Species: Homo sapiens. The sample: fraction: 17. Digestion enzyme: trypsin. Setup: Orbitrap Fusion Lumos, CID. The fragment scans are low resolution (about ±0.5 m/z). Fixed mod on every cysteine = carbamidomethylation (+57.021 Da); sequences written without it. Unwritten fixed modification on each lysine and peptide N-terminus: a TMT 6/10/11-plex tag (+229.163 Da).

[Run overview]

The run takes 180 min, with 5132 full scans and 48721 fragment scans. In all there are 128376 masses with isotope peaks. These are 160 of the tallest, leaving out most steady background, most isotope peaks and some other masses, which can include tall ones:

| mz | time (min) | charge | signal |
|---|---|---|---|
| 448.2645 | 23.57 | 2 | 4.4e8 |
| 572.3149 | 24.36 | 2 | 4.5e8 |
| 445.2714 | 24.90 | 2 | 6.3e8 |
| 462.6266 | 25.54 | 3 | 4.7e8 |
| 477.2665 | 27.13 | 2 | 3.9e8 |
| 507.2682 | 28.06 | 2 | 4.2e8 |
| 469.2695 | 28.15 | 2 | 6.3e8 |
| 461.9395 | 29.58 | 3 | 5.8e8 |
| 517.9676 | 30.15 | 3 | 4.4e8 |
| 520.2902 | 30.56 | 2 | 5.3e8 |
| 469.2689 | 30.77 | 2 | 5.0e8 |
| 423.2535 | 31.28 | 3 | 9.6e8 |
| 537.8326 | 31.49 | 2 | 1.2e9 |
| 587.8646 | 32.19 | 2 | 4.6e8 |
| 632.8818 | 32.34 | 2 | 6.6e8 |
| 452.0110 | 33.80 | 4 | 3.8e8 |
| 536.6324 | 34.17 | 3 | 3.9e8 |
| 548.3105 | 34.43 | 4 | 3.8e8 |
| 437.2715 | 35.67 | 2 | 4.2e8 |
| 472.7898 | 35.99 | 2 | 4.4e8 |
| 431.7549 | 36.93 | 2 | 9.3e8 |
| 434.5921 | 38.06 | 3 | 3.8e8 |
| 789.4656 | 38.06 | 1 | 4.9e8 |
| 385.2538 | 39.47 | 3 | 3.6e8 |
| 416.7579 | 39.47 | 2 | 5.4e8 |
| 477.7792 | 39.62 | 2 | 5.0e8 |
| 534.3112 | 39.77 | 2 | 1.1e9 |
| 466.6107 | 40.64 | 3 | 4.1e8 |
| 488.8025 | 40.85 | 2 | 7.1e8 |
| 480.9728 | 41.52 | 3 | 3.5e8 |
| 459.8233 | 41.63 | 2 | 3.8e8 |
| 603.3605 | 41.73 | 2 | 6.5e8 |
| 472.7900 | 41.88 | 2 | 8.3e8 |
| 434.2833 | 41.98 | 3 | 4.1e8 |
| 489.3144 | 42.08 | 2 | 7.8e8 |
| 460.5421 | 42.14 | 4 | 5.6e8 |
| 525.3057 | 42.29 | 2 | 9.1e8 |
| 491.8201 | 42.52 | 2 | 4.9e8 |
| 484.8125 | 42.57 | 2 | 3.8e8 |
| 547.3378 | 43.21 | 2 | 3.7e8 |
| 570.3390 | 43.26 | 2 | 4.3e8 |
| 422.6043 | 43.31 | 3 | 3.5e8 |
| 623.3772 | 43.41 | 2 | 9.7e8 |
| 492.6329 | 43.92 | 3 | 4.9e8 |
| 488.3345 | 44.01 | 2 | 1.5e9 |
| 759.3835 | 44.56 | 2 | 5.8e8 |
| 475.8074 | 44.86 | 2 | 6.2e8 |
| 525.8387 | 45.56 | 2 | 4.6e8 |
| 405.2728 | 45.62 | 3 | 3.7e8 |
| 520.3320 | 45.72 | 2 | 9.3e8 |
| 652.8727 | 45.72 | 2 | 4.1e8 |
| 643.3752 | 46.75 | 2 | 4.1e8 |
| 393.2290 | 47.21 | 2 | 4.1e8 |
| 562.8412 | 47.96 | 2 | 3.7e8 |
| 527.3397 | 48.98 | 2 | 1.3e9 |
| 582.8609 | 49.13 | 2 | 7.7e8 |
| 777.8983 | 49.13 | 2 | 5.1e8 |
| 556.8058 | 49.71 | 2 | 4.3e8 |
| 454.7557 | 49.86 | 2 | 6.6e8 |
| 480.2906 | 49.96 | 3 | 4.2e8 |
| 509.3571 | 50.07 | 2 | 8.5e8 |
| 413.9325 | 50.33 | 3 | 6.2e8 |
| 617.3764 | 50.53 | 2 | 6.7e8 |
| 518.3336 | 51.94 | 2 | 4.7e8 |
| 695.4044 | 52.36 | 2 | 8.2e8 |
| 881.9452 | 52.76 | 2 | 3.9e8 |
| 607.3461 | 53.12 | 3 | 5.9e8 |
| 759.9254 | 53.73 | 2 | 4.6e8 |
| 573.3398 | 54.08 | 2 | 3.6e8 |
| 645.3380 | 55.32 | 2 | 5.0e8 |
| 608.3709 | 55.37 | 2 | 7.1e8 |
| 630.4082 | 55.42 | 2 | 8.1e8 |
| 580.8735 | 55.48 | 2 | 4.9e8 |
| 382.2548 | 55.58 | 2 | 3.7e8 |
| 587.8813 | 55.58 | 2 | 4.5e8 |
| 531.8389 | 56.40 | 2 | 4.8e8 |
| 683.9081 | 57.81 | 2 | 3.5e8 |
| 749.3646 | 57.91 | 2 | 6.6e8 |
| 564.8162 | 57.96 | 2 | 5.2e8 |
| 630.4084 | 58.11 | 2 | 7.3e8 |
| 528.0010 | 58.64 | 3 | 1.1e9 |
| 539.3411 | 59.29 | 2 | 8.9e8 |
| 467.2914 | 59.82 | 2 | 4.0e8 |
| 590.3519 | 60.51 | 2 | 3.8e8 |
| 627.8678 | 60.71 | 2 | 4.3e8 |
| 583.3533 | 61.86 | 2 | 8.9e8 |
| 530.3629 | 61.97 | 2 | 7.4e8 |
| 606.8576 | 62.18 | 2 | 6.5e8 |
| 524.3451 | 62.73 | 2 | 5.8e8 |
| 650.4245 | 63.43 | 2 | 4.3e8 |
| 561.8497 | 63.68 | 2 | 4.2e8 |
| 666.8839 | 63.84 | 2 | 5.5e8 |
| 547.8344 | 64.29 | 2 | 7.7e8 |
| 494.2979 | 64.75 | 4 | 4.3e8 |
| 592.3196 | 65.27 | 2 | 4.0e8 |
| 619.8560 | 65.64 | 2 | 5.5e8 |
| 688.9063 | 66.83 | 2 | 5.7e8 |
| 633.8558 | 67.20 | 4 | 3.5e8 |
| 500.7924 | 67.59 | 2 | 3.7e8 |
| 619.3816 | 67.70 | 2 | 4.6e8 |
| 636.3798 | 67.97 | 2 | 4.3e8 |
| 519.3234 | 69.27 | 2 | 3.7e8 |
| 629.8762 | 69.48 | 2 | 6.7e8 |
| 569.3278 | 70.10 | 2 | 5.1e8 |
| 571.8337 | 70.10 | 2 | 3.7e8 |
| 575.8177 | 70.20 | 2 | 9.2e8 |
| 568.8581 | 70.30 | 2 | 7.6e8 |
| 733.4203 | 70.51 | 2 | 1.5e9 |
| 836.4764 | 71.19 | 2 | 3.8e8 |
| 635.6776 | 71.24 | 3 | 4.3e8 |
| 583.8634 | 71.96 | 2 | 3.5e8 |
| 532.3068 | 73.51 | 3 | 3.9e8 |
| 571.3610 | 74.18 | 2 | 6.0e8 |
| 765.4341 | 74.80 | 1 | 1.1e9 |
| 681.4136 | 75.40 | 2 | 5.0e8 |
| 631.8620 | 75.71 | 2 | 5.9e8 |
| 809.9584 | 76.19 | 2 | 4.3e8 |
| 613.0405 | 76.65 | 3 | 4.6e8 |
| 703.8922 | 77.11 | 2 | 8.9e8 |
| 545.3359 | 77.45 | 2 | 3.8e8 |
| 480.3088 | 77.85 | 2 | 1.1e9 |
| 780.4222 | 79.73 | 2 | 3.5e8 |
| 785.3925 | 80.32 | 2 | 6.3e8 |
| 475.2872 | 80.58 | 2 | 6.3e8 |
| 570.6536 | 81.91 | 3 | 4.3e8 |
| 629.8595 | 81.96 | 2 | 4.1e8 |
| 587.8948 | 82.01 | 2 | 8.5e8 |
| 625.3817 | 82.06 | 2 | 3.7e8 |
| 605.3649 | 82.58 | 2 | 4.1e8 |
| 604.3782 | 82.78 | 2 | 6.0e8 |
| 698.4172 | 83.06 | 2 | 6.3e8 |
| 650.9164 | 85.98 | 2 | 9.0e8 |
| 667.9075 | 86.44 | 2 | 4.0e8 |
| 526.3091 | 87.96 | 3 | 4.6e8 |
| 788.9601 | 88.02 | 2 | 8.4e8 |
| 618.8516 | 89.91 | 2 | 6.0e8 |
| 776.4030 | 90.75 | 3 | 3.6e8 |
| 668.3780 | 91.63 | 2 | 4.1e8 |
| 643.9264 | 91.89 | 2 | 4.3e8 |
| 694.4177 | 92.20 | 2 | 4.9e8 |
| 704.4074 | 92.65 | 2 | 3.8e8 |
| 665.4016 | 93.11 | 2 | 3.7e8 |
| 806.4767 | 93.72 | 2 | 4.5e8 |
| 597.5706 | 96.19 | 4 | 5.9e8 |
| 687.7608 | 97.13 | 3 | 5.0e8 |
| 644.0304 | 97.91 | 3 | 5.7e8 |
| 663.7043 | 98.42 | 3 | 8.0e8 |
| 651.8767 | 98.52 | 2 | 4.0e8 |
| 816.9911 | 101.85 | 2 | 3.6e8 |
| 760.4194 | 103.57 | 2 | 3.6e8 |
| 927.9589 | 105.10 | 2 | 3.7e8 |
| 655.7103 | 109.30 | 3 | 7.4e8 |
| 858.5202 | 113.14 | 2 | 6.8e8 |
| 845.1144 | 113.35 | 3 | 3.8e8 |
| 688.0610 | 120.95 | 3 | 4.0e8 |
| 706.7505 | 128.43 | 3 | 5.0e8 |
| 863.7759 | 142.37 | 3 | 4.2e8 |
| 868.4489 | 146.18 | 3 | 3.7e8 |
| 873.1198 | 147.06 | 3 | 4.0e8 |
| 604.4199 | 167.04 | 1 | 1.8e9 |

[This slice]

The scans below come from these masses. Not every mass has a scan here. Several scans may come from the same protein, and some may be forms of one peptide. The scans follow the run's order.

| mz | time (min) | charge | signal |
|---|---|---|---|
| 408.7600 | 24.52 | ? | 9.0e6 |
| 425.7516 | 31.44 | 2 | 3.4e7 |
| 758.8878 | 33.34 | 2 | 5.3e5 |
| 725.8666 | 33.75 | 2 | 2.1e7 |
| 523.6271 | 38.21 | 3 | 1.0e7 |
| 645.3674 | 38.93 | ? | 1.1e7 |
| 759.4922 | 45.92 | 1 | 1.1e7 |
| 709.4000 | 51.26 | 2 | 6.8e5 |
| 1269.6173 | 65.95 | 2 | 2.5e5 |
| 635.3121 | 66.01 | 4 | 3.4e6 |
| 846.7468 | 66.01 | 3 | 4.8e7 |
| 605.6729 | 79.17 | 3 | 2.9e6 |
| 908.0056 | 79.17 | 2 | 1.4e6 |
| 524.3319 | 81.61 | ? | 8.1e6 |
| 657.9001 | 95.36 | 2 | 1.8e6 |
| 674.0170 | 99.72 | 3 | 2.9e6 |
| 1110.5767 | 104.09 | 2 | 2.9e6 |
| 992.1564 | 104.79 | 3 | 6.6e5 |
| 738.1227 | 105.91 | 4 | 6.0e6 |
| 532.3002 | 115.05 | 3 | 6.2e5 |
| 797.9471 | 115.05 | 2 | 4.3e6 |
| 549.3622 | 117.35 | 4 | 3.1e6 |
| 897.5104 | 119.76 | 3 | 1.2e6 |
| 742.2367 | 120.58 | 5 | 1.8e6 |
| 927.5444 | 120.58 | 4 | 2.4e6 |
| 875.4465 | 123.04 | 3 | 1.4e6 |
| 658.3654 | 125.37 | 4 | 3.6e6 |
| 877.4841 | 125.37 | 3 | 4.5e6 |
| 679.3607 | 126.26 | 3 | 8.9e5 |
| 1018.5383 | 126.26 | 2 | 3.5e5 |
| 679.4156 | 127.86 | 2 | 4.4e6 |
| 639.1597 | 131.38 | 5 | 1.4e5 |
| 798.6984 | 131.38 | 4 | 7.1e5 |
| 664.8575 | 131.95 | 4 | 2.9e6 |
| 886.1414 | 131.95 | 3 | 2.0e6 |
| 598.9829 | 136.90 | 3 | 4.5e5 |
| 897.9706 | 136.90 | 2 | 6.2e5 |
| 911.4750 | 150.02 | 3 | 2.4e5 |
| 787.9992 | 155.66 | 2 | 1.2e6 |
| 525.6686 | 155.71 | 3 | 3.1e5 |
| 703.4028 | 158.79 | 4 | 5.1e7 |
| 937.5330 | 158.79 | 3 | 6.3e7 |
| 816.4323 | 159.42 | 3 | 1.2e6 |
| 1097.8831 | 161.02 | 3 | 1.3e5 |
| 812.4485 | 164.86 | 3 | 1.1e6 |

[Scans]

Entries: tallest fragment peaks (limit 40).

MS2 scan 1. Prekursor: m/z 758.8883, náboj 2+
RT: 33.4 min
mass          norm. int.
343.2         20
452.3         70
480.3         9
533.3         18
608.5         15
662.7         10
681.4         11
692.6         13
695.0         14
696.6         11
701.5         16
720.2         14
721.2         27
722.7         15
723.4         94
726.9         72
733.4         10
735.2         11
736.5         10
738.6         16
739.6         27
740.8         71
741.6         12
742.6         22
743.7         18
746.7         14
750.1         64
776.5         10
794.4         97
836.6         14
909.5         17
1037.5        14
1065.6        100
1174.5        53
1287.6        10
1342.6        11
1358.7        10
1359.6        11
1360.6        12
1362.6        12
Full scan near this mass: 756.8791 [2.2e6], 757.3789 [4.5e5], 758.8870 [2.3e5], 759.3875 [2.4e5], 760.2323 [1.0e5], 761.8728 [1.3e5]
Candidates, best first:
1. LHQDINDYNR (99%)
From: E3 ubiquitin-protein ligase RNF170 (RNF170, Q96K19)
What each peak is: y3 (452.3) | y5 (681.4) | y6 (794.4) | y7 (909.5) | y8 (1037.5) | y9 (1174.5) | b1 (343.2) | b2 (480.3) | b3 (608.5) | b4 (723.4) | b5 (836.6) | b7 (1065.6) | b7++ (533.3) | b9 (1342.6) | prec-H2O++ (750.1)

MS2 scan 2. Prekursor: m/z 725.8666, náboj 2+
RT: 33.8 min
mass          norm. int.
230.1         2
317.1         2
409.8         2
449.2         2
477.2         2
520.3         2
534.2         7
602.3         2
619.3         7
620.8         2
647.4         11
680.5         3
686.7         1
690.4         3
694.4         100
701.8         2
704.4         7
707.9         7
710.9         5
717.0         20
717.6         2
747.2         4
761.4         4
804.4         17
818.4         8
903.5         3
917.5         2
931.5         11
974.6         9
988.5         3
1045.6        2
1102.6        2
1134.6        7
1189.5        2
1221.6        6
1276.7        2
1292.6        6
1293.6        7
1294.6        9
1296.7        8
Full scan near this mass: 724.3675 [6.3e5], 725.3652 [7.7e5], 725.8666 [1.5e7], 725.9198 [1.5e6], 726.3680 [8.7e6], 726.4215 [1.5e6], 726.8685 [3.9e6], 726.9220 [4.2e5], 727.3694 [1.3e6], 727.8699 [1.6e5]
Candidates, best first:
1. SCGIGGGIGGGSSR (99%)
From: Keratin, type I cytoskeletal 14 (KRT14, P02533) (or a close relative)
What each peak is: y6 (520.3) | y8 (690.4) | y9 (747.2) | y10 (804.4) | y11 (917.5) | y12 (974.6) | y13 (1134.6) | b2 (477.2) | b3 (534.2) | b4 (647.4) | b5 (704.4) | b6 (761.4) | b7 (818.4) | b8 (931.5) | b9 (988.5) | b10 (1045.6) | b11 (1102.6) | b12 (1189.5) | b13 (1276.7) | a2 (449.2) | a4 (619.3) | a8 (903.5) | prec-H2O++ (717.0)

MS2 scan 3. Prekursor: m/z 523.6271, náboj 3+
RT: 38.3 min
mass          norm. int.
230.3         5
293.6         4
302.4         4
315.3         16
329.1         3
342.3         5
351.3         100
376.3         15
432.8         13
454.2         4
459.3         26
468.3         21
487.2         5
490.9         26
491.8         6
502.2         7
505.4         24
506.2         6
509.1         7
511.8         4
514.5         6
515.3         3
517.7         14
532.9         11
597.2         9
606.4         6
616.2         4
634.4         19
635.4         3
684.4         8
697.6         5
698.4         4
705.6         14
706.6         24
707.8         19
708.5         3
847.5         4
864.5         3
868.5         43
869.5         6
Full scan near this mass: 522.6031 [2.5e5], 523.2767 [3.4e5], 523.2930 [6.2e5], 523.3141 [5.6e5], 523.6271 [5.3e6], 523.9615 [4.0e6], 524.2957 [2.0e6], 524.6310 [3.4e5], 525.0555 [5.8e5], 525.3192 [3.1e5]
Candidates, best first:
1. RVTDYAEEK (99%)
From: Huntingtin-interacting protein K (HYPK, Q9NX55)
What each peak is: y1 (376.3) | y2 (505.4) | y3 (634.4) | y5 (868.5) | b4++ (351.3) | b5 (864.5) | b5++ (432.8) | b7++ (532.9) | b8++ (597.2) | b4-NH3 (684.4) | b4-H2O++ (342.3) | b5-NH3 (847.5) | b6-H2O++ (459.3) | b6++ or b2-NH3 (468.3) | prec-H2O+++ (517.7) | y2 iso1 (506.2) | y3 iso1 (635.4) | y5 iso1 (869.5)

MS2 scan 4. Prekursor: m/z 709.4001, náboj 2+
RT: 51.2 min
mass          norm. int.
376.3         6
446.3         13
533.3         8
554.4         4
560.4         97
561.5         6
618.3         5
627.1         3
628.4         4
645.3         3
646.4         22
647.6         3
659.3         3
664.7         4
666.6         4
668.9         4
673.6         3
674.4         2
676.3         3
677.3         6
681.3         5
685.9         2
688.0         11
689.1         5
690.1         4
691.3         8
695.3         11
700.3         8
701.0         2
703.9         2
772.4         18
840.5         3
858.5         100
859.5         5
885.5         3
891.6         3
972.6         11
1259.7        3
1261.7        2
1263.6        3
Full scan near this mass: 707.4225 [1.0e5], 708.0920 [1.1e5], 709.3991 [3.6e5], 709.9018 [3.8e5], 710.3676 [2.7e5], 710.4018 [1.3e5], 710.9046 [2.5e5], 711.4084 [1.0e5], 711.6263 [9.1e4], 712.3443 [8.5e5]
Candidates, best first:
1. TDSLPDPSK (99%)
From: Circadian locomoter output cycles protein kaput (CLOCK, O15516)
What each peak is: y1 (376.3) | y3 (560.4) | y5 (772.4) | y6 (885.5) | y7 (972.6) | b2 (446.3) | b3 (533.3) | b4 (646.4) | b6 (858.5) | b4-H2O (628.4) | b6-H2O (840.5) | y3 iso1 (561.5) | b6 iso1 (859.5)

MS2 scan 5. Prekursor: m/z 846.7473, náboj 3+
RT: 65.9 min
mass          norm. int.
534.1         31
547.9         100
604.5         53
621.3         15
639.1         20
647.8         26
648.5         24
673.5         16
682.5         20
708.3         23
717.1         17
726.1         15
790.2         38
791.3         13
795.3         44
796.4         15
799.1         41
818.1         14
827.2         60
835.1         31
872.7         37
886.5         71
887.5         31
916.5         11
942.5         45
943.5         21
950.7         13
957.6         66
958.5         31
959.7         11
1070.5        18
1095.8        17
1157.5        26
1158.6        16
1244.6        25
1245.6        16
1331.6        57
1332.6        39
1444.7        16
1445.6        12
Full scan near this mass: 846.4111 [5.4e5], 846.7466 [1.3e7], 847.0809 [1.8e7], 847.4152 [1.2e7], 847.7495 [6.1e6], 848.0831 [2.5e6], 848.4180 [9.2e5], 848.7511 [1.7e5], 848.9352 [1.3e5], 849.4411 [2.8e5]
Candidates, best first:
1. LLEGEDAHLSSSQFSSGSQSSR (99%)
From: Keratin, type I cytoskeletal 14 (KRT14, P02533) (or a close relative)
What each peak is: y6 (621.3) | y7 (708.3) | y8 (795.3) | y9 (942.5) | y10 (1070.5) | y11 (1157.5) | y12 (1244.6) | y13 (1331.6) | y14 (1444.7) | y16++ (827.2) | b6 (886.5) | b7 (957.6) | b8++ (547.9) | b9++ (604.5) | b10++ (647.8) | b13++ (799.1) | b14++ (872.7) | b19++ (1095.8) | y16-H2O++ (818.1) | b11-H2O++ (682.5) | b12-H2O++ (726.1) | b16-H2O++ (950.7) | y8 iso1 (796.4) | b6 iso1 (887.5) | y9 iso1 (943.5) | b7 iso1 (958.5) | y11 iso1 (1158.6) | y12 iso1 (1245.6) | y13 iso1 (1332.6) | y14 iso1 (1445.6)

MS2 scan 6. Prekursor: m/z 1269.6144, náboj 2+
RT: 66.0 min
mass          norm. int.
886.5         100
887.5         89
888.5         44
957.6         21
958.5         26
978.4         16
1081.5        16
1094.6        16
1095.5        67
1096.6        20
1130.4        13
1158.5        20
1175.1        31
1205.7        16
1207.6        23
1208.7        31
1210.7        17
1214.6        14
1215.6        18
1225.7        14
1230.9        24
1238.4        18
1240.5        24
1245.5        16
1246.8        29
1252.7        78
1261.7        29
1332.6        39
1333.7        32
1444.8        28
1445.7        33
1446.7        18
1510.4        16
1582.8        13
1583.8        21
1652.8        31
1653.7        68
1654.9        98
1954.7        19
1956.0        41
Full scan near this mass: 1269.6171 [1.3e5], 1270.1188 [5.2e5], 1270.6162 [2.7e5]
The same neutral mass as scan 5, at another charge and at about the same time. The peaks in common include scan 5's b6, b7, b19++ and y14.
Candidates, best first:
1. LLEGEDAHLSSSQFSSGSQSSR (60%)
From: Keratin, type I cytoskeletal 14 (KRT14, P02533) (or a close relative), if the peptide is right
What each peak is: y14 (1444.8) | y16 (1652.8) | b6 (886.5) | b7 (957.6) | b8 (1094.6) | b9 (1207.6) | b19++ (1095.5)

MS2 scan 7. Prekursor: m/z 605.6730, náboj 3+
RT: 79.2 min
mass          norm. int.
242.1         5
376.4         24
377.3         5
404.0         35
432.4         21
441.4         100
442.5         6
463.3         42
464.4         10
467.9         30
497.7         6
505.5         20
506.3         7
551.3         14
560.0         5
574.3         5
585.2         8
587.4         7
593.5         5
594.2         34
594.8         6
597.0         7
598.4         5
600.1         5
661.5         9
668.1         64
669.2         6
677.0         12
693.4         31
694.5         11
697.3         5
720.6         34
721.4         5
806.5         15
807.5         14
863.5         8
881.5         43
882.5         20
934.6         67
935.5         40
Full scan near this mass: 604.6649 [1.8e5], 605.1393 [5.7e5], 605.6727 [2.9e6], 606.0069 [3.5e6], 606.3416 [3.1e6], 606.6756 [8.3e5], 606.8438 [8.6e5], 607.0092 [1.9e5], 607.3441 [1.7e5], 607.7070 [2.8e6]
Candidates, best first:
1. YSNVIQPSSFSK (99%)
From: Nucleoporin NUP42 (NUP42, O15504)
What each peak is: y1 (376.4) | y2 (463.3) | y4 (697.3) | y6 (881.5) | y6++ (441.4) | y7++ (505.5) | b4 (693.4) | b5 (806.5) | b5++ (404.0) | b6 (934.6) | b6++ (467.9) | b8++ (560.0) | b10++ (677.0) | b11++ (720.6) | y6-H2O (863.5) | y6-H2O++ (432.4) | b3 or b9-H2O++ (594.2) | b10-H2O++ or y10++ (668.1) | y1 iso1 (377.3) | y2 iso1 (464.4) | b4 iso1 (694.5) | y6 iso1 (882.5) | b6 iso1 (935.5)

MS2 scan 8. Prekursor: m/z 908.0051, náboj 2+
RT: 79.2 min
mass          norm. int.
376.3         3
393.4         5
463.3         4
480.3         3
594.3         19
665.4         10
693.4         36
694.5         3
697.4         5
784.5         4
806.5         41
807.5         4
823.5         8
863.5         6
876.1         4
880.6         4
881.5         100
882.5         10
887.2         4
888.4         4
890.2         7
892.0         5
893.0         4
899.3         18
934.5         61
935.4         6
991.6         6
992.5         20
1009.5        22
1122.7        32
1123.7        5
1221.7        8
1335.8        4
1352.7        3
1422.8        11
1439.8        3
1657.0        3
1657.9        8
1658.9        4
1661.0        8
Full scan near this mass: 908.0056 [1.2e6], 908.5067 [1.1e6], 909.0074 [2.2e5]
The same neutral mass as scan 7, in a different charge state and at about the same time. Recurring here: that scan's b4, b5, b6, y1, y2, y4 and y6.
Candidates, best first:
1. YSNVIQPSSFSK (99%)
From: Nucleoporin NUP42 (NUP42, O15504)
What each peak is: y1 (376.3) | y2 (463.3) | y4 (697.4) | y5 (784.5) | y6 (881.5) | y7 (1009.5) | y8 (1122.7) | y9 (1221.7) | y11 (1422.8) | b1 (393.4) | b2 (480.3) | b3 (594.3) | b4 (693.4) | b5 (806.5) | b6 (934.5) | b10 (1352.7) | b11 (1439.8) | y6-H2O (863.5) | y7-H2O (991.6) | y7-NH3 (992.5) | a4 (665.4) | prec-H2O++ (899.3) | b4 iso1 (694.5) | b5 iso1 (807.5) | y6 iso1 (882.5) | b6 iso1 (935.4) | y8 iso1 (1123.7)

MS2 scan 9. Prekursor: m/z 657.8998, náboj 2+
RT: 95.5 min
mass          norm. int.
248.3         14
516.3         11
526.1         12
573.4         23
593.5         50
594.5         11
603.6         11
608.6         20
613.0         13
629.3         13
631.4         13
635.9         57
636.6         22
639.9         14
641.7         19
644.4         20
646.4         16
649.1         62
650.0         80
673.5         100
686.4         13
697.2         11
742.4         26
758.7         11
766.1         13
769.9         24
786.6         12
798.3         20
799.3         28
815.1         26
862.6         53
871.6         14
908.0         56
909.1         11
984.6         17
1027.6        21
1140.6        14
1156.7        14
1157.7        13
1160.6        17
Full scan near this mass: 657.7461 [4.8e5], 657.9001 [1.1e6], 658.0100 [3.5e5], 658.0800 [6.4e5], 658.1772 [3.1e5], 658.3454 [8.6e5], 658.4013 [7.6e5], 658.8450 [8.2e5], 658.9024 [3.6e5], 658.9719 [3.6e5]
Candidates, best first:
1. TLELLNNIR (99%)
From: PH domain leucine-rich repeat-containing protein phosphatase 1 (PHLPP1, O60346)
What each peak is: y4 (516.3) | y5 (629.3) | y6 (742.4) | y7 (871.6) | y8 (984.6) | b3 (573.4) | b4 (686.4) | b7 (1027.6) | b8 (1140.6) | prec-H2O++ (649.1)

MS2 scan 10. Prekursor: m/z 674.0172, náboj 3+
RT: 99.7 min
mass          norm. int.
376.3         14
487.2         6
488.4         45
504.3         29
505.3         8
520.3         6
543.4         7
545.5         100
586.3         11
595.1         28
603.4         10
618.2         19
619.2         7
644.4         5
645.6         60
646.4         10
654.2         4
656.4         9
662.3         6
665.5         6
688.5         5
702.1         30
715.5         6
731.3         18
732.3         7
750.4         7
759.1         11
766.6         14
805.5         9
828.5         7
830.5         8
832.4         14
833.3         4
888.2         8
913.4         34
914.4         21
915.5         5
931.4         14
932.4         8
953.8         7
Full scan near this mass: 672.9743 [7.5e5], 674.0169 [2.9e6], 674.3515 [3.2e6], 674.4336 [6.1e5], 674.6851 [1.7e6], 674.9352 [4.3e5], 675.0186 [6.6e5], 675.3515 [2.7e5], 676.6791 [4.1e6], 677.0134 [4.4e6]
Candidates, best first: no confident match

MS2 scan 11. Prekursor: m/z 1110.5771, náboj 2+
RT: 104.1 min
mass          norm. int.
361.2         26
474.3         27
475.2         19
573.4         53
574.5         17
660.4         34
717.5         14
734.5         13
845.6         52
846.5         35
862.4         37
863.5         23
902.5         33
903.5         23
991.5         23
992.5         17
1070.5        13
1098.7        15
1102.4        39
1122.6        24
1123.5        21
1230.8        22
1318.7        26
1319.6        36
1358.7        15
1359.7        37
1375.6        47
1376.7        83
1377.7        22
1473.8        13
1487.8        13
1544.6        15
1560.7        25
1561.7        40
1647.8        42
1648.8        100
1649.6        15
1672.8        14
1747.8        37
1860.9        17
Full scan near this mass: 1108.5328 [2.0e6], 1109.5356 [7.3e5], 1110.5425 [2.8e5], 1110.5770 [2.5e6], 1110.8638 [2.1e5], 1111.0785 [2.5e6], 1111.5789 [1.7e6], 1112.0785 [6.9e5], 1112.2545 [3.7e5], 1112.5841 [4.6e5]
Candidates, best first:
1. MLVSGQGPVMENAQGLGFR (99%)
From: Haloacid dehalogenase-like hydrolase domain-containing 5 (HDHD5, Q9BXW7)
What each peak is: y8 (862.4) | y9 (991.5) | y10 (1122.6) | y12 (1318.7) | y13 (1375.6) | y15 (1560.7) | y16 (1647.8) | b1 (361.2) | b2 (474.3) | b3 (573.4) | b4 (660.4) | b5 (717.5) | b6 (845.6) | b7 (902.5) | b9 (1098.7) | b11 (1358.7) | b3 iso1 (574.5) | b6 iso1 (846.5) | y8 iso1 (863.5) | b7 iso1 (903.5) | y9 iso1 (992.5) | y10 iso1 (1123.5)

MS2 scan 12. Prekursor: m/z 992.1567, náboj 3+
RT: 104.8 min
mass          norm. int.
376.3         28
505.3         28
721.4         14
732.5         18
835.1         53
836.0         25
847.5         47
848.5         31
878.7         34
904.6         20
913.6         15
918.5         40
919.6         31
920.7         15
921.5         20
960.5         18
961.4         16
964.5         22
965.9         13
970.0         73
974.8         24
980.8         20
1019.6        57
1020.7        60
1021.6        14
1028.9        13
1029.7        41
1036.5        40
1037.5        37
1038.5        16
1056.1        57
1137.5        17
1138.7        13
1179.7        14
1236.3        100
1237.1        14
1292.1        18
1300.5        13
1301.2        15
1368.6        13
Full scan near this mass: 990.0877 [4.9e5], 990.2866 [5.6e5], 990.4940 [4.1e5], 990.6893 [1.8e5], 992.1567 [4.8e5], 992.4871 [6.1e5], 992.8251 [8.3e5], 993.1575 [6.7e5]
Candidates, best first:
1. YAWASEVTTEDDASSLTADNLEK (90%)
From: Centrosomal protein of 131 kDa (CEP131, Q9UPN4)
What each peak is: y1 (376.3) | y2 (505.3) | y4 (732.5) | y5 (847.5) | y6 (918.5) | y7 (1019.6) | y16++ (970.0) | b4 (721.4) | b7 (1036.5) | b8 (1137.5) | b13++ (835.1) | b14++ (878.7) | b17++ (1028.9) | b22++ (1300.5) | y5 iso1 (848.5) | b8 iso1 (1138.7)

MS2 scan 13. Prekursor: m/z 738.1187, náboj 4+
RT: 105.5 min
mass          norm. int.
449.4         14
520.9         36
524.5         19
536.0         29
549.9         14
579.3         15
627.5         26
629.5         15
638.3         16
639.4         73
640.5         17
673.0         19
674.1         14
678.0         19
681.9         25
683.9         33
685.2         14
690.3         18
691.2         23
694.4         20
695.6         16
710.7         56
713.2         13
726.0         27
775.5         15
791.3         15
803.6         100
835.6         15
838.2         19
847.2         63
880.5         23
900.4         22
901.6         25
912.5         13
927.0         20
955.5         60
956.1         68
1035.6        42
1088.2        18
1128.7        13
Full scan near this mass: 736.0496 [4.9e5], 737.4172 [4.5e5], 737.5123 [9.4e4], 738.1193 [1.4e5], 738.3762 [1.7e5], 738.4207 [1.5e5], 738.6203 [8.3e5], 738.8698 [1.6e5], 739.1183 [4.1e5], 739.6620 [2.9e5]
Candidates, best first:
1. HIVDWCGCSPNDFKPQDFLR (99%)
From: Xylosyltransferase 2 (XYLT2, Q9H1B5)
What each peak is: y6 (775.5) | y11++ (803.6) | y12++ (847.2) | y13++ (927.0) | y14++ (955.5) | y15++ (1035.6) | y16++ (1128.7) | y17+++ (791.3) | b3 (579.3) | b4 (694.4) | b5 (880.5) | b6++ (520.9) | b8++ (629.5) | b9++ (673.0) | b14++ (1088.2) | b14+++ (726.0) | b13-H2O++ (900.4)

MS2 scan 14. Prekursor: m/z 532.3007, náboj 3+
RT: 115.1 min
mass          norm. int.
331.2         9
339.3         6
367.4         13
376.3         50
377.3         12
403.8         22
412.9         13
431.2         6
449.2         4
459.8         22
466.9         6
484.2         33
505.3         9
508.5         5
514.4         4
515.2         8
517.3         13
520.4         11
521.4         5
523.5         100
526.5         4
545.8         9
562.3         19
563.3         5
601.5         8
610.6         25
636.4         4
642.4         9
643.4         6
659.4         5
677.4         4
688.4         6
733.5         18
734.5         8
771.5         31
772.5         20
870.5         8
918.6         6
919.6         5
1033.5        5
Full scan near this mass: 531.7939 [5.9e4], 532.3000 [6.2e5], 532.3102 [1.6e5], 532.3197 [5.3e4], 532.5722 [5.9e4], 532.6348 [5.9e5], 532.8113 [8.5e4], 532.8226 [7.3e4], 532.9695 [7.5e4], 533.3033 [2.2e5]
Candidates, best first:
1. LWIEFDGEK (99%)
From: E3 ubiquitin-protein ligase NEDD4 (NEDD4, P46934)
What each peak is: y1 (376.3) | y2 (505.3) | y3 (562.3) | y4 (677.4) | y4++ (339.3) | y5++ (412.9) | b3 (642.4) | b4 (771.5) | b5 (918.6) | b5++ (459.8) | b6 (1033.5) | b6++ (517.3) | b7++ (545.8) | b8++ (610.6) | y4-H2O (659.4) | y5-H2O++ (403.8) | b8-H2O++ (601.5) | y1 iso1 (377.3) | y3 iso1 (563.3) | b4 iso1 (772.5)

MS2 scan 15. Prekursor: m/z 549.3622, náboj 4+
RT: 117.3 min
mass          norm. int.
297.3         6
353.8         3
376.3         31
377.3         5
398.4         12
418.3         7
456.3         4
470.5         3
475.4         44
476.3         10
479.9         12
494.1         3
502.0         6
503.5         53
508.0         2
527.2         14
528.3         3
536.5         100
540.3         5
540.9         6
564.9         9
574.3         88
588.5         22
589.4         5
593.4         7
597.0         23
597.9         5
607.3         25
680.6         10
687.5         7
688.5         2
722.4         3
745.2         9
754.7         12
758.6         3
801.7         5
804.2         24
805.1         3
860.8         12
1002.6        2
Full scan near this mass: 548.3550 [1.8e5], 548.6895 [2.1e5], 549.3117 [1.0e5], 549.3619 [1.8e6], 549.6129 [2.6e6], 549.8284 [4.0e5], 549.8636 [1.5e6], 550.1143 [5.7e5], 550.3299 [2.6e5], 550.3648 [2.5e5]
Candidates, best first:
1. IIHLEKPFAVLVK (99%)
From: Chromosome transmission fidelity protein 8 homolog (CHTF8, P0CG13)
What each peak is: y1 (376.3) | y2 (475.4) | y3 (588.5) | y4 (687.5) | y5 (758.6) | y7 (1002.6) | y7++ (502.0) | y8++ (680.6) | y9++ (745.2) | y10++ (801.7) | b2 (456.3) | b3 (593.4) | b3++ (297.3) | b4++ (353.8) | b5++ (418.3) | b6++ (597.0) | b6+++ (398.4) | b8+++ (479.9) | b9++ (754.7) | b9+++ (503.5) | b10++ (804.2) | b10+++ (536.5) | b11++ (860.8) | b11+++ (574.3) | b12+++ (607.3) | y1 iso1 (377.3) | y2 iso1 (476.3) | y3 iso1 (589.4)

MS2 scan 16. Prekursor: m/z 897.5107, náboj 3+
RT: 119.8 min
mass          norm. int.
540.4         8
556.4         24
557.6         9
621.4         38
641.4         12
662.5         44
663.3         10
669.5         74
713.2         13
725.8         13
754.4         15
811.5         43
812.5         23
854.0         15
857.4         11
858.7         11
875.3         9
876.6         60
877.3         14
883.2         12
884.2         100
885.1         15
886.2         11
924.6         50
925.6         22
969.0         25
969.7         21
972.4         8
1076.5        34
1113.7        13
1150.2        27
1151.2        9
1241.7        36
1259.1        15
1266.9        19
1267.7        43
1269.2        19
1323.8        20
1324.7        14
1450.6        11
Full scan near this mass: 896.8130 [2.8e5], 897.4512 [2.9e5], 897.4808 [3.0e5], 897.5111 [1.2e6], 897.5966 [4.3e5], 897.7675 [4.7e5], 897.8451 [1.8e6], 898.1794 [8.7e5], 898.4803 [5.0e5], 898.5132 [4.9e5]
Candidates, best first:
1. YFTLGLPTGSTPLGCYKK (90%)
From: Glucosamine-6-phosphate deaminase 1 (GNPDA1, P46926) (or a close relative)
What each peak is: y5 (1113.7) | y7 (1323.8) | y7++ (662.5) | y8++ (713.2) | y12++ (884.2) | y14++ (969.0) | y16++ (1076.5) | b2 (540.4) | b3 (641.4) | b4 (754.4) | b5 (811.5) | b6 (924.6) | b5 iso1 (812.5) | b6 iso1 (925.6) | y7 iso1 (1324.7)

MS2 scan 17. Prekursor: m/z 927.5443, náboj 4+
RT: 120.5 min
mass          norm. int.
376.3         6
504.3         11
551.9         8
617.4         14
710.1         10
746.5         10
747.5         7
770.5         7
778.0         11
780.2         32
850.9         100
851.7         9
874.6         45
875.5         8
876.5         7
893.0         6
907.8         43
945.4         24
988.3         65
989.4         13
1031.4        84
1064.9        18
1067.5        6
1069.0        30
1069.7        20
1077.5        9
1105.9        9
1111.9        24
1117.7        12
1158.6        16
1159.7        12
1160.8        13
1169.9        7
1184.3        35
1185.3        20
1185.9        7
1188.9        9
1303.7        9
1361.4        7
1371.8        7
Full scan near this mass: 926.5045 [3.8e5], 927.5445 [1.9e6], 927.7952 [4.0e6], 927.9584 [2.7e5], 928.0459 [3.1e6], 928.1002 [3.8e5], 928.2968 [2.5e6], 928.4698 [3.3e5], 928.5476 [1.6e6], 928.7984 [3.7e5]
Candidates, best first:
1. QVQCKPLLESQKPLPDAVLEELQK (99%)
From: Superkiller complex protein 3 (SKIC3, Q6PGP7)
What each peak is: y1 (376.3) | y2 (504.3) | y3 (617.4) | y4 (746.5) | y8 (1158.6) | y15++ (1077.5) | y19++ (1303.7) | b5++ (551.9) | b9++ (778.0) | b12+++ (710.1) | b14+++ (780.2) | b16+++ (850.9) | b17+++ (874.6) | b22+++ (1069.0) | y20+++ or b20+++ (988.3) | y8 iso1 (1159.7)

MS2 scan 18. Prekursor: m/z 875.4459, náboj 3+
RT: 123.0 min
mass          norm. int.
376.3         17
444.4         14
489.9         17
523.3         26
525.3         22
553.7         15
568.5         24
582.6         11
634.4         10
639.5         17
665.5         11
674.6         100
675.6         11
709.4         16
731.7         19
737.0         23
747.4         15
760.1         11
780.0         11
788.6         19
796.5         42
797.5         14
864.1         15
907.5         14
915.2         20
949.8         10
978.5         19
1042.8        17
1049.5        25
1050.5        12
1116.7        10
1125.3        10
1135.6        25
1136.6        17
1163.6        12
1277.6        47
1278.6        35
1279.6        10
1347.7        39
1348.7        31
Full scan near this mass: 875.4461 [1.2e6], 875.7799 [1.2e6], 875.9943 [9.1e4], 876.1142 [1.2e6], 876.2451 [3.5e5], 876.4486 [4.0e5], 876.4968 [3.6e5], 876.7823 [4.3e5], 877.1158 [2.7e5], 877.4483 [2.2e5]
Candidates, best first:
1. TATMLCAAGGNPDPEISWFK (99%)
From: Receptor-type tyrosine-protein phosphatase F (PTPRF, P10586)
What each peak is: y1 (376.3) | y2 (523.3) | y3 (709.4) | y4 (796.5) | y7 (1135.6) | y7++ (568.5) | y9 (1347.7) | y9++ (674.6) | y10++ (731.7) | y11++ (760.1) | y12++ (788.6) | b4 (634.4) | b5 (747.4) | b6 (907.5) | b7 (978.5) | b7++ (489.9) | b8 (1049.5) | b8++ (525.3) | b10 (1163.6) | b10++ (582.6) | b11 (1277.6) | b11++ (639.5) | b16++ (915.2) | b19++ (1125.3) | y4 iso1 (797.5) | b8 iso1 (1050.5) | y7 iso1 (1136.6) | b11 iso1 (1278.6) | y9 iso1 (1348.7)

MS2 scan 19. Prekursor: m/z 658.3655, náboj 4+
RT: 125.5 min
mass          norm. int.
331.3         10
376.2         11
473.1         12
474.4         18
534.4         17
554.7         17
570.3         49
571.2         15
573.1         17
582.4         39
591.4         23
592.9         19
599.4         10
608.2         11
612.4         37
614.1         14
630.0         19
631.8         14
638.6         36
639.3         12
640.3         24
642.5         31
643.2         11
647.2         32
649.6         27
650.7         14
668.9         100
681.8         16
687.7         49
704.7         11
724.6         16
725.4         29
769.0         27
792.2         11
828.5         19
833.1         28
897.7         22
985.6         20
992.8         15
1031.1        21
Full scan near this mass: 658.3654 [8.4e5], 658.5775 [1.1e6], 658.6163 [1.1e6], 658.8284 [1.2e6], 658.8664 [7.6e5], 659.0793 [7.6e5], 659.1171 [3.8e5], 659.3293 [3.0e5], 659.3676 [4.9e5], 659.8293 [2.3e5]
Candidates, best first:
1. QVIPGLEQSLLDMCVGEKR (99%)
From: Peptidyl-prolyl cis-trans isomerase FKBP11 (FKBP11, Q9NYL4)
What each peak is: y3++ (331.3) | y7++ (554.7) | y8++ (612.4) | y9++ (668.9) | y10++ (725.4) | y11++ (769.0) | y12++ (833.1) | y13++ (897.7) | y16++ (1031.1) | y16+++ (687.7) | b3 (570.3) | b5 (724.6) | b9++ (591.4) | b11++ (704.7) | b16++ (985.6) | b9-H2O++ (582.4) | b3 iso1 (571.2)

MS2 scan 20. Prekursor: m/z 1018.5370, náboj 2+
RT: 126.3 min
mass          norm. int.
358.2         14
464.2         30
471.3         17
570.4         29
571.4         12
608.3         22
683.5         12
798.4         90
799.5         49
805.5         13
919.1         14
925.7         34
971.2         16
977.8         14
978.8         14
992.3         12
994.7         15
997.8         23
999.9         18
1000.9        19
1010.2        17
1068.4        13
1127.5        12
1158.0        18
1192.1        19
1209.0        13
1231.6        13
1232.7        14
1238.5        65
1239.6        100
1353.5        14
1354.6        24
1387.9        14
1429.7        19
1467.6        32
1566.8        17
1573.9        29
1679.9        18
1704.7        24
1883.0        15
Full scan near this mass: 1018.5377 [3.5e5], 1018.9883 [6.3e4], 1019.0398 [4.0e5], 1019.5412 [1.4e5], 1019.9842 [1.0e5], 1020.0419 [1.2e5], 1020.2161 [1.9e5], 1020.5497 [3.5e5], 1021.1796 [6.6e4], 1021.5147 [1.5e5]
Candidates, best first:
1. QLVIDGVNYLIDCER (99%)
From: Creatine kinase U-type, mitochondrial (CKMT1A, P12532)
What each peak is: y3 (464.2) | y6 (805.5) | y10 (1238.5) | y11 (1353.5) | b1 (358.2) | b2 (471.3) | b3 (570.4) | b4 (683.5) | b5 (798.4) | b9 (1231.6) | b3 iso1 (571.4) | b5 iso1 (799.5)

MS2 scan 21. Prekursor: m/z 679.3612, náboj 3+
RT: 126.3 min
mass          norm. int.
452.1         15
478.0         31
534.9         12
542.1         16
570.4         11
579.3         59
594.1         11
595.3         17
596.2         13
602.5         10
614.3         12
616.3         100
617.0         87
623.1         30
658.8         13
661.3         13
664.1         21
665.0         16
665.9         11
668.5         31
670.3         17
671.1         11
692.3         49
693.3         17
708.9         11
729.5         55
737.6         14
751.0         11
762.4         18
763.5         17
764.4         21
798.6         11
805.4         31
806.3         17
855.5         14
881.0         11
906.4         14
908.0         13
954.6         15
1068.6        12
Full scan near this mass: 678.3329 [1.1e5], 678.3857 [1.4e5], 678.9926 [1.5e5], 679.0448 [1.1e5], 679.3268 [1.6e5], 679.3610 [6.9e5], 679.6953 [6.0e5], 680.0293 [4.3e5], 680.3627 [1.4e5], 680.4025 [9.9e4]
Same neutral mass as scan 20, at another charge and at about the same time. The peaks in common include scan 20's b3, b5 and y6.
Candidates, best first:
1. QLVIDGVNYLIDCER (99%)
From: Creatine kinase U-type, mitochondrial (CKMT1A, P12532)
What each peak is: y4 (579.3) | y5 (692.3) | y6 (805.4) | y8++ (542.1) | b3 (570.4) | b5 (798.6) | b6 (855.5) | b7 (954.6) | b7++ (478.0) | b8 (1068.6) | b8++ (534.9) | b9++ (616.3) | b11++ (729.5) | y11-H2O++ (668.5) | b10-H2O++ (664.1) | y5 iso1 (693.3) | y6 iso1 (806.3)

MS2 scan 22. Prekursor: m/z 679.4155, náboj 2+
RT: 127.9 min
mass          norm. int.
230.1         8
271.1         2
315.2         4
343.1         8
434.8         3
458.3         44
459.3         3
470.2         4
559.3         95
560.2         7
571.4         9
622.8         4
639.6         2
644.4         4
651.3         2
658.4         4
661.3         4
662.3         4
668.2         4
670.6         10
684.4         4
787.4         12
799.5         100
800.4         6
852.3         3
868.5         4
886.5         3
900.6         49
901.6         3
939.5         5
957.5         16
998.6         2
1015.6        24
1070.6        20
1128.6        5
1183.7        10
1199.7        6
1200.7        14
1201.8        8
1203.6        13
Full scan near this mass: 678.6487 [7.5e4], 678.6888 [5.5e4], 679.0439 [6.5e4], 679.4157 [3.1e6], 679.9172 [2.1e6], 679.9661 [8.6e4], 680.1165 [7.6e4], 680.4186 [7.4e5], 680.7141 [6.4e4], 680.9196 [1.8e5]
Candidates, best first:
1. IDILDSALLR (90%)
What each peak is: y5 (559.3) | y7 (787.4) | y8 (900.6) | y9 (1015.6) | b1 (343.1) | b2 (458.3) | b3 (571.4) | b4 (684.4) | b5 (799.5) | b6 (886.5) | b7 (957.5) | b8 (1070.6) | b9 (1183.7) | y9-NH3 (998.6) | b6-H2O (868.5) | b7-H2O (939.5) | a1 (315.2) | prec-H2O++ (670.6) | b2 iso1 (459.3) | y5 iso1 (560.2) | b5 iso1 (800.4) | y8 iso1 (901.6)

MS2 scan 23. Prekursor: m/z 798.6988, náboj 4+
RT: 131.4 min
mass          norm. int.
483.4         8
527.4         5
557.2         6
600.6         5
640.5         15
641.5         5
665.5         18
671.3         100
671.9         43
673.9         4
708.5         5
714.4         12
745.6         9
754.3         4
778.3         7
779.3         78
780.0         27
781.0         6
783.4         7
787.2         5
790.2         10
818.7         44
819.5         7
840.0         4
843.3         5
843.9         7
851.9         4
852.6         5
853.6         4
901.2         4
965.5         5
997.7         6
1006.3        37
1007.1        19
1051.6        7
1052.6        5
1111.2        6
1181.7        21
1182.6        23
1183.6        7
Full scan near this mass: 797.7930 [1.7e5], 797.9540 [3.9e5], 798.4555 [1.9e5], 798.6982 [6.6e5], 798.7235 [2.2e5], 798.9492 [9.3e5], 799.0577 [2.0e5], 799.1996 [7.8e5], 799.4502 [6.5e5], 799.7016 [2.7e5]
Candidates, best first:
1. AILLPDLSEPNNEPLFSPASEVPRK (99%)
From: Protein ELYS (AHCTF1, Q8WYP5)
What each peak is: y10++ (673.9) | y12++ (779.3) | y16++ (1006.3) | y16+++ (671.3) | y17+++ (714.4) | b3 (527.4) | b4 (640.5) | b6 (852.6) | b7 (965.5) | b9 (1181.7) | b13++ (818.7) | y9-NH3 (1182.6) | b4 iso1 (641.5) | y9-NH3 iso1 (1183.6)

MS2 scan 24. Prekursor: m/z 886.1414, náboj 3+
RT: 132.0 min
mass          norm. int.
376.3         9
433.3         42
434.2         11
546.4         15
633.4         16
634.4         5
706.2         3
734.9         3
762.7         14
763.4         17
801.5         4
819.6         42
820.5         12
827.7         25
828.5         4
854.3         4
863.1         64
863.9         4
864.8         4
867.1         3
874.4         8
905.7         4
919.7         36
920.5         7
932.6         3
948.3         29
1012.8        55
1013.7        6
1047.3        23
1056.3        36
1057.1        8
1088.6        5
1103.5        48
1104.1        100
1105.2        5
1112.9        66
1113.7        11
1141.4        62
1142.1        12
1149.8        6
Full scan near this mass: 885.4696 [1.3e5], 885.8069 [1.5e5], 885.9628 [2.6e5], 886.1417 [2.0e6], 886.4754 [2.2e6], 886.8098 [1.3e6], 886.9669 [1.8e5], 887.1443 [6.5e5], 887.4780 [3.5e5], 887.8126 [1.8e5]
Candidates, best first:
1. VHEENTTIEELEALGESLGK (90%)
From: Pre-mRNA-splicing factor 18 (PRPF18, Q99633)
What each peak is: y1 (376.3) | y2 (433.3) | y3 (546.4) | y4 (633.4) | y6 (819.6) | y7 (932.6) | b12++ (827.7) | b13++ (863.1) | b14++ (919.7) | b15++ (948.3) | b16++ (1012.8) | b17++ (1056.3) | b18++ (1112.9) | b19++ (1141.4) | y6-H2O (801.5) | b17-H2O++ (1047.3) | y5 or b11++ (762.7) | y2 iso1 (434.2) | y4 iso1 (634.4) | y6 iso1 (820.5)

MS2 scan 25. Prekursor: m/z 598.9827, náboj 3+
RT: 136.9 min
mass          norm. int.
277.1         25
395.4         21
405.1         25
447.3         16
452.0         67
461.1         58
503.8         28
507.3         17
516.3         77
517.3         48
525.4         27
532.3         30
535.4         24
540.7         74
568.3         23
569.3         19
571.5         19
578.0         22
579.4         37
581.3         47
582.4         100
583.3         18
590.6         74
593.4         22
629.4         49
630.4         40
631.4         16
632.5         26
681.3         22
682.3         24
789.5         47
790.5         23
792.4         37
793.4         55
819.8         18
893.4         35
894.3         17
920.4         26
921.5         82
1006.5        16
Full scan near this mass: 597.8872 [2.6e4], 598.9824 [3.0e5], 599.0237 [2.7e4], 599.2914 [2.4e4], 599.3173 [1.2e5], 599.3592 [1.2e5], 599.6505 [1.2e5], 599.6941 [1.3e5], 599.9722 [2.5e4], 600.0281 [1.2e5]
Candidates, best first:
1. MAFPLLDM[Oxidation]VDLER (90%)
From: Haloacid dehalogenase-like hydrolase domain-containing 5 (HDHD5, Q9BXW7)
What each peak is: y4 (532.3) | y7 (893.4) | y7++ (447.3) | y8 (1006.5) | y8++ (503.8) | y11++ (682.3) | b3 (579.4) | b5 (789.5) | b5++ (395.4) | b6++ (452.0) | b9++ (632.5) | b5 iso1 (790.5) | y7 iso1 (894.3)

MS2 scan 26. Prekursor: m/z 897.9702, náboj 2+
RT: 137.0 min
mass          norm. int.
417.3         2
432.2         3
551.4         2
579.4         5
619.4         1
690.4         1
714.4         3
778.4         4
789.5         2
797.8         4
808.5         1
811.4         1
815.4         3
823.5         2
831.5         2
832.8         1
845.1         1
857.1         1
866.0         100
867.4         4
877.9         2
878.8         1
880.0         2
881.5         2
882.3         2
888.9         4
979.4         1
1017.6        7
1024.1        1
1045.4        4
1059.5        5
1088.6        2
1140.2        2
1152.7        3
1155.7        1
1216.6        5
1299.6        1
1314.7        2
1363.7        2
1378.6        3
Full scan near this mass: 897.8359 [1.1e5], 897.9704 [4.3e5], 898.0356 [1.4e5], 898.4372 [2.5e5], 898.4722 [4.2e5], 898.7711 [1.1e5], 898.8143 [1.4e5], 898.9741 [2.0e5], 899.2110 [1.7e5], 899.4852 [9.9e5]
Candidates, best first:
1. MAFPLLDM[Oxidation]VDLER (90%)
From: Haloacid dehalogenase-like hydrolase domain-containing 5 (HDHD5, Q9BXW7)
What each peak is: y3 (417.3) | y6 (778.4) | y10 (1216.6) | b2 (432.2) | b3 (579.4) | b7 (1017.6) | b10 (1378.6) | prec-H2O++ (888.9)

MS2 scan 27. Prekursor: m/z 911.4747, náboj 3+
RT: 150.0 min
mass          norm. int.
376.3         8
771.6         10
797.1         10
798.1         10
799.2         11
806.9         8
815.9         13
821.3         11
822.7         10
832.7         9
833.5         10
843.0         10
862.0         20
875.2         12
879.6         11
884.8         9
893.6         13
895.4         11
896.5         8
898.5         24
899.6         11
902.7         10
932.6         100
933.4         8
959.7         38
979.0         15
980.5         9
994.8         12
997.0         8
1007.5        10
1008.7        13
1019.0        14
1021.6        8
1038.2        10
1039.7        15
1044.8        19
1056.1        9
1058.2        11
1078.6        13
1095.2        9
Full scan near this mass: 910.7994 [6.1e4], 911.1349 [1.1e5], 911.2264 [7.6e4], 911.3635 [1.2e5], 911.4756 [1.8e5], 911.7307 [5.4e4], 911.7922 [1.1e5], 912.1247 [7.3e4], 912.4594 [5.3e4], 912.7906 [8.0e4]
Candidates, best first: no confident match

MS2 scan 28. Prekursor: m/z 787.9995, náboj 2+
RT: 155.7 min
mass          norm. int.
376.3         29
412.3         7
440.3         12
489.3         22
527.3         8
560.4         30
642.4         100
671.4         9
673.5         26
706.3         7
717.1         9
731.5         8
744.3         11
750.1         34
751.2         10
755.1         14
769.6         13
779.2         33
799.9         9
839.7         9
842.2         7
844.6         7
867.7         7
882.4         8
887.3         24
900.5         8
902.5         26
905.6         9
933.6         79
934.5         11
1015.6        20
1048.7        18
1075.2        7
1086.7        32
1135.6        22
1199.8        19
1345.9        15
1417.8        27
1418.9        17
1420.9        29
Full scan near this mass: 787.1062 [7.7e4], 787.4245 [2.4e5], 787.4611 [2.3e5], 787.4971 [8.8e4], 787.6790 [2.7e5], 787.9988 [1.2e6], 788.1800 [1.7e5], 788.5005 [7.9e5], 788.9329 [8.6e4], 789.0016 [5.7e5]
Candidates, best first:
1. PLSDFILALK (99%)
From: Mitochondrial chaperone BCS1 (BCS1L, Q9Y276)
What each peak is: y1 (376.3) | y2 (489.3) | y3 (560.4) | y4 (673.5) | y6 (933.6) | y7 (1048.7) | y8 (1135.6) | b2 (440.3) | b3 (527.3) | b4 (642.4) | b6 (902.5) | b7 (1015.6) | b8 (1086.7) | b9 (1199.8) | y5-NH3 (769.6) | a2 (412.3) | prec-H2O++ (779.2) | y6 iso1 (934.5)

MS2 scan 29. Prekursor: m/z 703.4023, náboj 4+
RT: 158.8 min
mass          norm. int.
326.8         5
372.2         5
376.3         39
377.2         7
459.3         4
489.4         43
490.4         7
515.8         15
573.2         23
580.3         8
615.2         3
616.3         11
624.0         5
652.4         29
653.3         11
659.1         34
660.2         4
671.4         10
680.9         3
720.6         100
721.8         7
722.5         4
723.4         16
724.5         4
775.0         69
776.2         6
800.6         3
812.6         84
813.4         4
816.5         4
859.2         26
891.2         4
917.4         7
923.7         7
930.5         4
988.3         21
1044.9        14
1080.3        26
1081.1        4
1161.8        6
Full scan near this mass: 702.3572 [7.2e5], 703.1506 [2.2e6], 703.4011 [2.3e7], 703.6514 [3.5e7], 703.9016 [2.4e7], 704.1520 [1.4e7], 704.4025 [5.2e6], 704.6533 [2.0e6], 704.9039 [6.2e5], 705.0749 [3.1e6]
Candidates, best first:
1. ADLEMQIESLKEELAYLK (99%)
From: Keratin, type I cytoskeletal 14 (KRT14, P02533) (or a close relative)
What each peak is: y1 (376.3) | y2 (489.4) | y3 (652.4) | y3++ (326.8) | y4 (723.4) | y11++ (891.2) | b6 (917.4) | b7++ (515.8) | b9++ (624.0) | b11++ (859.2) | b12++ (923.7) | b13++ (988.3) | b14++ (1044.9) | b15++ (1080.3) | b16++ (1161.8) | b10-H2O++ (671.4) | y1 iso1 (377.2) | y2 iso1 (490.4) | y3 iso1 (653.3) | y4 iso1 (724.5)

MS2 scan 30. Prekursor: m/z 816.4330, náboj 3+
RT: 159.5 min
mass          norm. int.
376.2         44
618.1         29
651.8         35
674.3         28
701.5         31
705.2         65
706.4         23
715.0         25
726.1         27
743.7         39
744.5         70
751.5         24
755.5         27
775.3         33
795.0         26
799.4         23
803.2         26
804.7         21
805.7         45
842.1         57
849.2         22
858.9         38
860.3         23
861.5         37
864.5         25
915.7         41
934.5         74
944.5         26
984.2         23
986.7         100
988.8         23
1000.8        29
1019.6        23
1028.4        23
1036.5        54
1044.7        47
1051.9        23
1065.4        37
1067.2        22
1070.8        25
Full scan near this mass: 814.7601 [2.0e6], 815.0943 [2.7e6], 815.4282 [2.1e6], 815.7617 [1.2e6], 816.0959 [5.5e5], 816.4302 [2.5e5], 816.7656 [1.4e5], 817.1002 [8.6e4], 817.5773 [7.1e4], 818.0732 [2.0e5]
Candidates, best first:
1. SMPVFLDPADIATLEGISWR (60%)
From: FHF complex subunit HOOK-interacting protein 2B (FHIP2B, Q86V87), if the peptide is right
What each peak is: y7 (860.3) | y13++ (715.0) | b7 (1019.6) | b10++ (651.8) | b12++ (743.7) | b15++ (915.7) | b14-H2O++ (842.1) | y18++ or b17++ (1000.8)

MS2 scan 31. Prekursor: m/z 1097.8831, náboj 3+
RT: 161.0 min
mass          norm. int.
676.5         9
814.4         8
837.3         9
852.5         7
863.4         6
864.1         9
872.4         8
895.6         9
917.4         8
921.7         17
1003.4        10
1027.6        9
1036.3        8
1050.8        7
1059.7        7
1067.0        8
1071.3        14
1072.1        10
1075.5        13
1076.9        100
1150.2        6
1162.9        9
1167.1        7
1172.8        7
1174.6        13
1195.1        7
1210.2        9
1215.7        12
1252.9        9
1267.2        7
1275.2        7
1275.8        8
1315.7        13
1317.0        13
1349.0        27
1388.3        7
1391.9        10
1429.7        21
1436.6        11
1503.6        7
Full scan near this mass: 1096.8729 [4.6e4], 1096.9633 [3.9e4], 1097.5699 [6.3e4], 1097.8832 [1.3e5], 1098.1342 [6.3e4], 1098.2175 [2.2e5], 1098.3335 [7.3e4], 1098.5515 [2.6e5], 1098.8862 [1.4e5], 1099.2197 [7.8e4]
Candidates, best first:
1. DLCFSPGLM[Oxidation]EASHVVNDVNEAVQLVFR (60%)
From: Haloacid dehalogenase-like hydrolase domain-containing 5 (HDHD5, Q9BXW7), if the peptide is right
What each peak is: y9 (1075.5) | y10 (1174.6) | b5 (852.5) | b14++ (895.6) | b17++ (1059.7) | b22++ (1315.7) | b24++ (1436.6)

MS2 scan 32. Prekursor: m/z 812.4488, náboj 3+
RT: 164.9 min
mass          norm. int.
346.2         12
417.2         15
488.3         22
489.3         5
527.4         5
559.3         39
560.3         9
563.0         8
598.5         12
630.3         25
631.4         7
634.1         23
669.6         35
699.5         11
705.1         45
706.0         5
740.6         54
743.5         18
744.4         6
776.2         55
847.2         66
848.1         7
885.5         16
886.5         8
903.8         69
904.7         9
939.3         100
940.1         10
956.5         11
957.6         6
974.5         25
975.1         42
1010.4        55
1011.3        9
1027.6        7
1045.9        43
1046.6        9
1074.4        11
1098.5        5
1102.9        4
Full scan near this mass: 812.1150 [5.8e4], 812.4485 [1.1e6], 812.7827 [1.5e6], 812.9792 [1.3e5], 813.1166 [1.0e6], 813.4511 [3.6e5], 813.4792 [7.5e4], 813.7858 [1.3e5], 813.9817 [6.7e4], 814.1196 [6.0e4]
Candidates, best first:
1. ASAPAAAAAAAAAAAAAAAALAAAAGGGR (90%)
From: PH domain leucine-rich repeat-containing protein phosphatase 1 (PHLPP1, O60346)
What each peak is: y4 (346.2) | y5 (417.2) | y6 (488.3) | y7 (559.3) | y8 (630.3) | y9 (743.5) | y11 (885.5) | y12 (956.5) | y13 (1027.6) | y14 (1098.5) | b11++ (527.4) | b12++ (563.0) | b13++ (598.5) | b14++ (634.1) | b15++ (669.6) | b16++ (705.1) | b17++ (740.6) | b18++ (776.2) | b20++ (847.2) | b21++ (903.8) | b22++ (939.3) | b23++ (974.5) | b24++ (1010.4) | b25++ (1045.9) | b26++ (1074.4) | b27++ (1102.9) | y6 iso1 (489.3) | y7 iso1 (560.3) | y8 iso1 (631.4) | y9 iso1 (744.4) | y11 iso1 (886.5) | y12 iso1 (957.6)

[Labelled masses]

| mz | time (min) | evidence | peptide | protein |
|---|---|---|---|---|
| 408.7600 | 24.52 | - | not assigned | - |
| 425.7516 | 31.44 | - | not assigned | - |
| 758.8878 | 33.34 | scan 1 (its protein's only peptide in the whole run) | LHQDINDYNR | RNF170 (rests on one peptide) |
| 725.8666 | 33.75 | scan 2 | SCGIGGGIGGGSSR | KRT14 (or a close relative) |
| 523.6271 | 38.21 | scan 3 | RVTDYAEEK | HYPK |
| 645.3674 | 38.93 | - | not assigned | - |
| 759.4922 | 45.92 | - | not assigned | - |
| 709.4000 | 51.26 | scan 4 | TDSLPDPSK | CLOCK |
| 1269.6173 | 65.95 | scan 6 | LLEGEDAHLSSSQFSSGSQSSR (uncertain) | KRT14 (or a close relative), if the peptide is right |
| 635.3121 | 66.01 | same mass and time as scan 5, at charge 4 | LLEGEDAHLSSSQFSSGSQSSR | KRT14 (or a close relative) |
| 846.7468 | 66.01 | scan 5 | LLEGEDAHLSSSQFSSGSQSSR | KRT14 (or a close relative) |
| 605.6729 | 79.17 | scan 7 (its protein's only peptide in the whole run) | YSNVIQPSSFSK | NUP42 (rests on one peptide) |
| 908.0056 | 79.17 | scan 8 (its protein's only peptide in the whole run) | YSNVIQPSSFSK | NUP42 (rests on one peptide) |
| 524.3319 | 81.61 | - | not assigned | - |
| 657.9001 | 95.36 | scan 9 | TLELLNNIR | PHLPP1 |
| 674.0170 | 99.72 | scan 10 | not assigned | - |
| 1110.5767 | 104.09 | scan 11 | MLVSGQGPVMENAQGLGFR | HDHD5 |
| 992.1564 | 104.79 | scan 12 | YAWASEVTTEDDASSLTADNLEK | CEP131 |
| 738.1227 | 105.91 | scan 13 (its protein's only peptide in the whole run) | HIVDWCGCSPNDFKPQDFLR | XYLT2 (rests on one peptide) |
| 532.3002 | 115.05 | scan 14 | LWIEFDGEK | NEDD4 |
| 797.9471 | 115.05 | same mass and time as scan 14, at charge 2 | LWIEFDGEK | NEDD4 |
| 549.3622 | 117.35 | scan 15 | IIHLEKPFAVLVK | CHTF8 |
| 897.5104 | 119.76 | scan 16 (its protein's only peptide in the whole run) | YFTLGLPTGSTPLGCYKK | GNPDA1 (or a close relative) (rests on one peptide) |
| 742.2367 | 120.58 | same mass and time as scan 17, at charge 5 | QVQCKPLLESQKPLPDAVLEELQK | SKIC3 |
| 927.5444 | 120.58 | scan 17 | QVQCKPLLESQKPLPDAVLEELQK | SKIC3 |
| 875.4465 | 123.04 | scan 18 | TATMLCAAGGNPDPEISWFK | PTPRF |
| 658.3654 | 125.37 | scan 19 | QVIPGLEQSLLDMCVGEKR | FKBP11 |
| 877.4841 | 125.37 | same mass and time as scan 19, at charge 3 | QVIPGLEQSLLDMCVGEKR | FKBP11 |
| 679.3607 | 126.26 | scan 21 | QLVIDGVNYLIDCER | CKMT1A |
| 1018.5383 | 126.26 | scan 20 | QLVIDGVNYLIDCER | CKMT1A |
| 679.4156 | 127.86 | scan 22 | IDILDSALLR | - |
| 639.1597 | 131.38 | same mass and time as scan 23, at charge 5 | AILLPDLSEPNNEPLFSPASEVPRK | AHCTF1 |
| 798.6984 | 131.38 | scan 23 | AILLPDLSEPNNEPLFSPASEVPRK | AHCTF1 |
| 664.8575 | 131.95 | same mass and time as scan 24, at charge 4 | VHEENTTIEELEALGESLGK | PRPF18 |
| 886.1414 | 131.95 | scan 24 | VHEENTTIEELEALGESLGK | PRPF18 |
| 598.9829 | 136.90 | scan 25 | MAFPLLDM[Oxidation]VDLER | HDHD5 |
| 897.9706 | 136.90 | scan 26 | MAFPLLDM[Oxidation]VDLER | HDHD5 |
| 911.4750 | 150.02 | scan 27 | not assigned | - |
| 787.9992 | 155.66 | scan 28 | PLSDFILALK | BCS1L |
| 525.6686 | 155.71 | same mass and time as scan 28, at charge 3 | PLSDFILALK | BCS1L |
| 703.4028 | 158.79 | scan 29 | ADLEMQIESLKEELAYLK | KRT14 (or a close relative) |
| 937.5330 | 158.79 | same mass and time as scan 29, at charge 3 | ADLEMQIESLKEELAYLK | KRT14 (or a close relative) |
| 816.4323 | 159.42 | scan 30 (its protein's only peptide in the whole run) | SMPVFLDPADIATLEGISWR (uncertain) | FHIP2B, if the peptide is right (rests on one peptide) |
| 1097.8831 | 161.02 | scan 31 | DLCFSPGLM[Oxidation]EASHVVNDVNEAVQLVFR (uncertain) | HDHD5, if the peptide is right |
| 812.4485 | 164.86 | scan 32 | ASAPAAAAAAAAAAAAAAAALAAAAGGGR | PHLPP1 |

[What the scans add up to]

- Scans 2, 5 and 29: 3 peptides of Keratin, type I cytoskeletal 14 (KRT14, P02533). These scans cover residues 17-30, 233-250 and 418-439 of its 472 residues. 1 of the peptides could also come from a close relative. Scan 6 may belong here too.
- Scans 9 and 32: 2 peptides of PH domain leucine-rich repeat-containing protein phosphatase 1 (PHLPP1, O60346). These scans cover residues 21-49 and 1147-1155 of its 1717 residues.
- Scans 11, 25 and 26: 2 peptides of Haloacid dehalogenase-like hydrolase domain-containing 5 (HDHD5, Q9BXW7). These scans cover residues 134-152 and 162-174 of its 423 residues. Scan 31 may belong here too.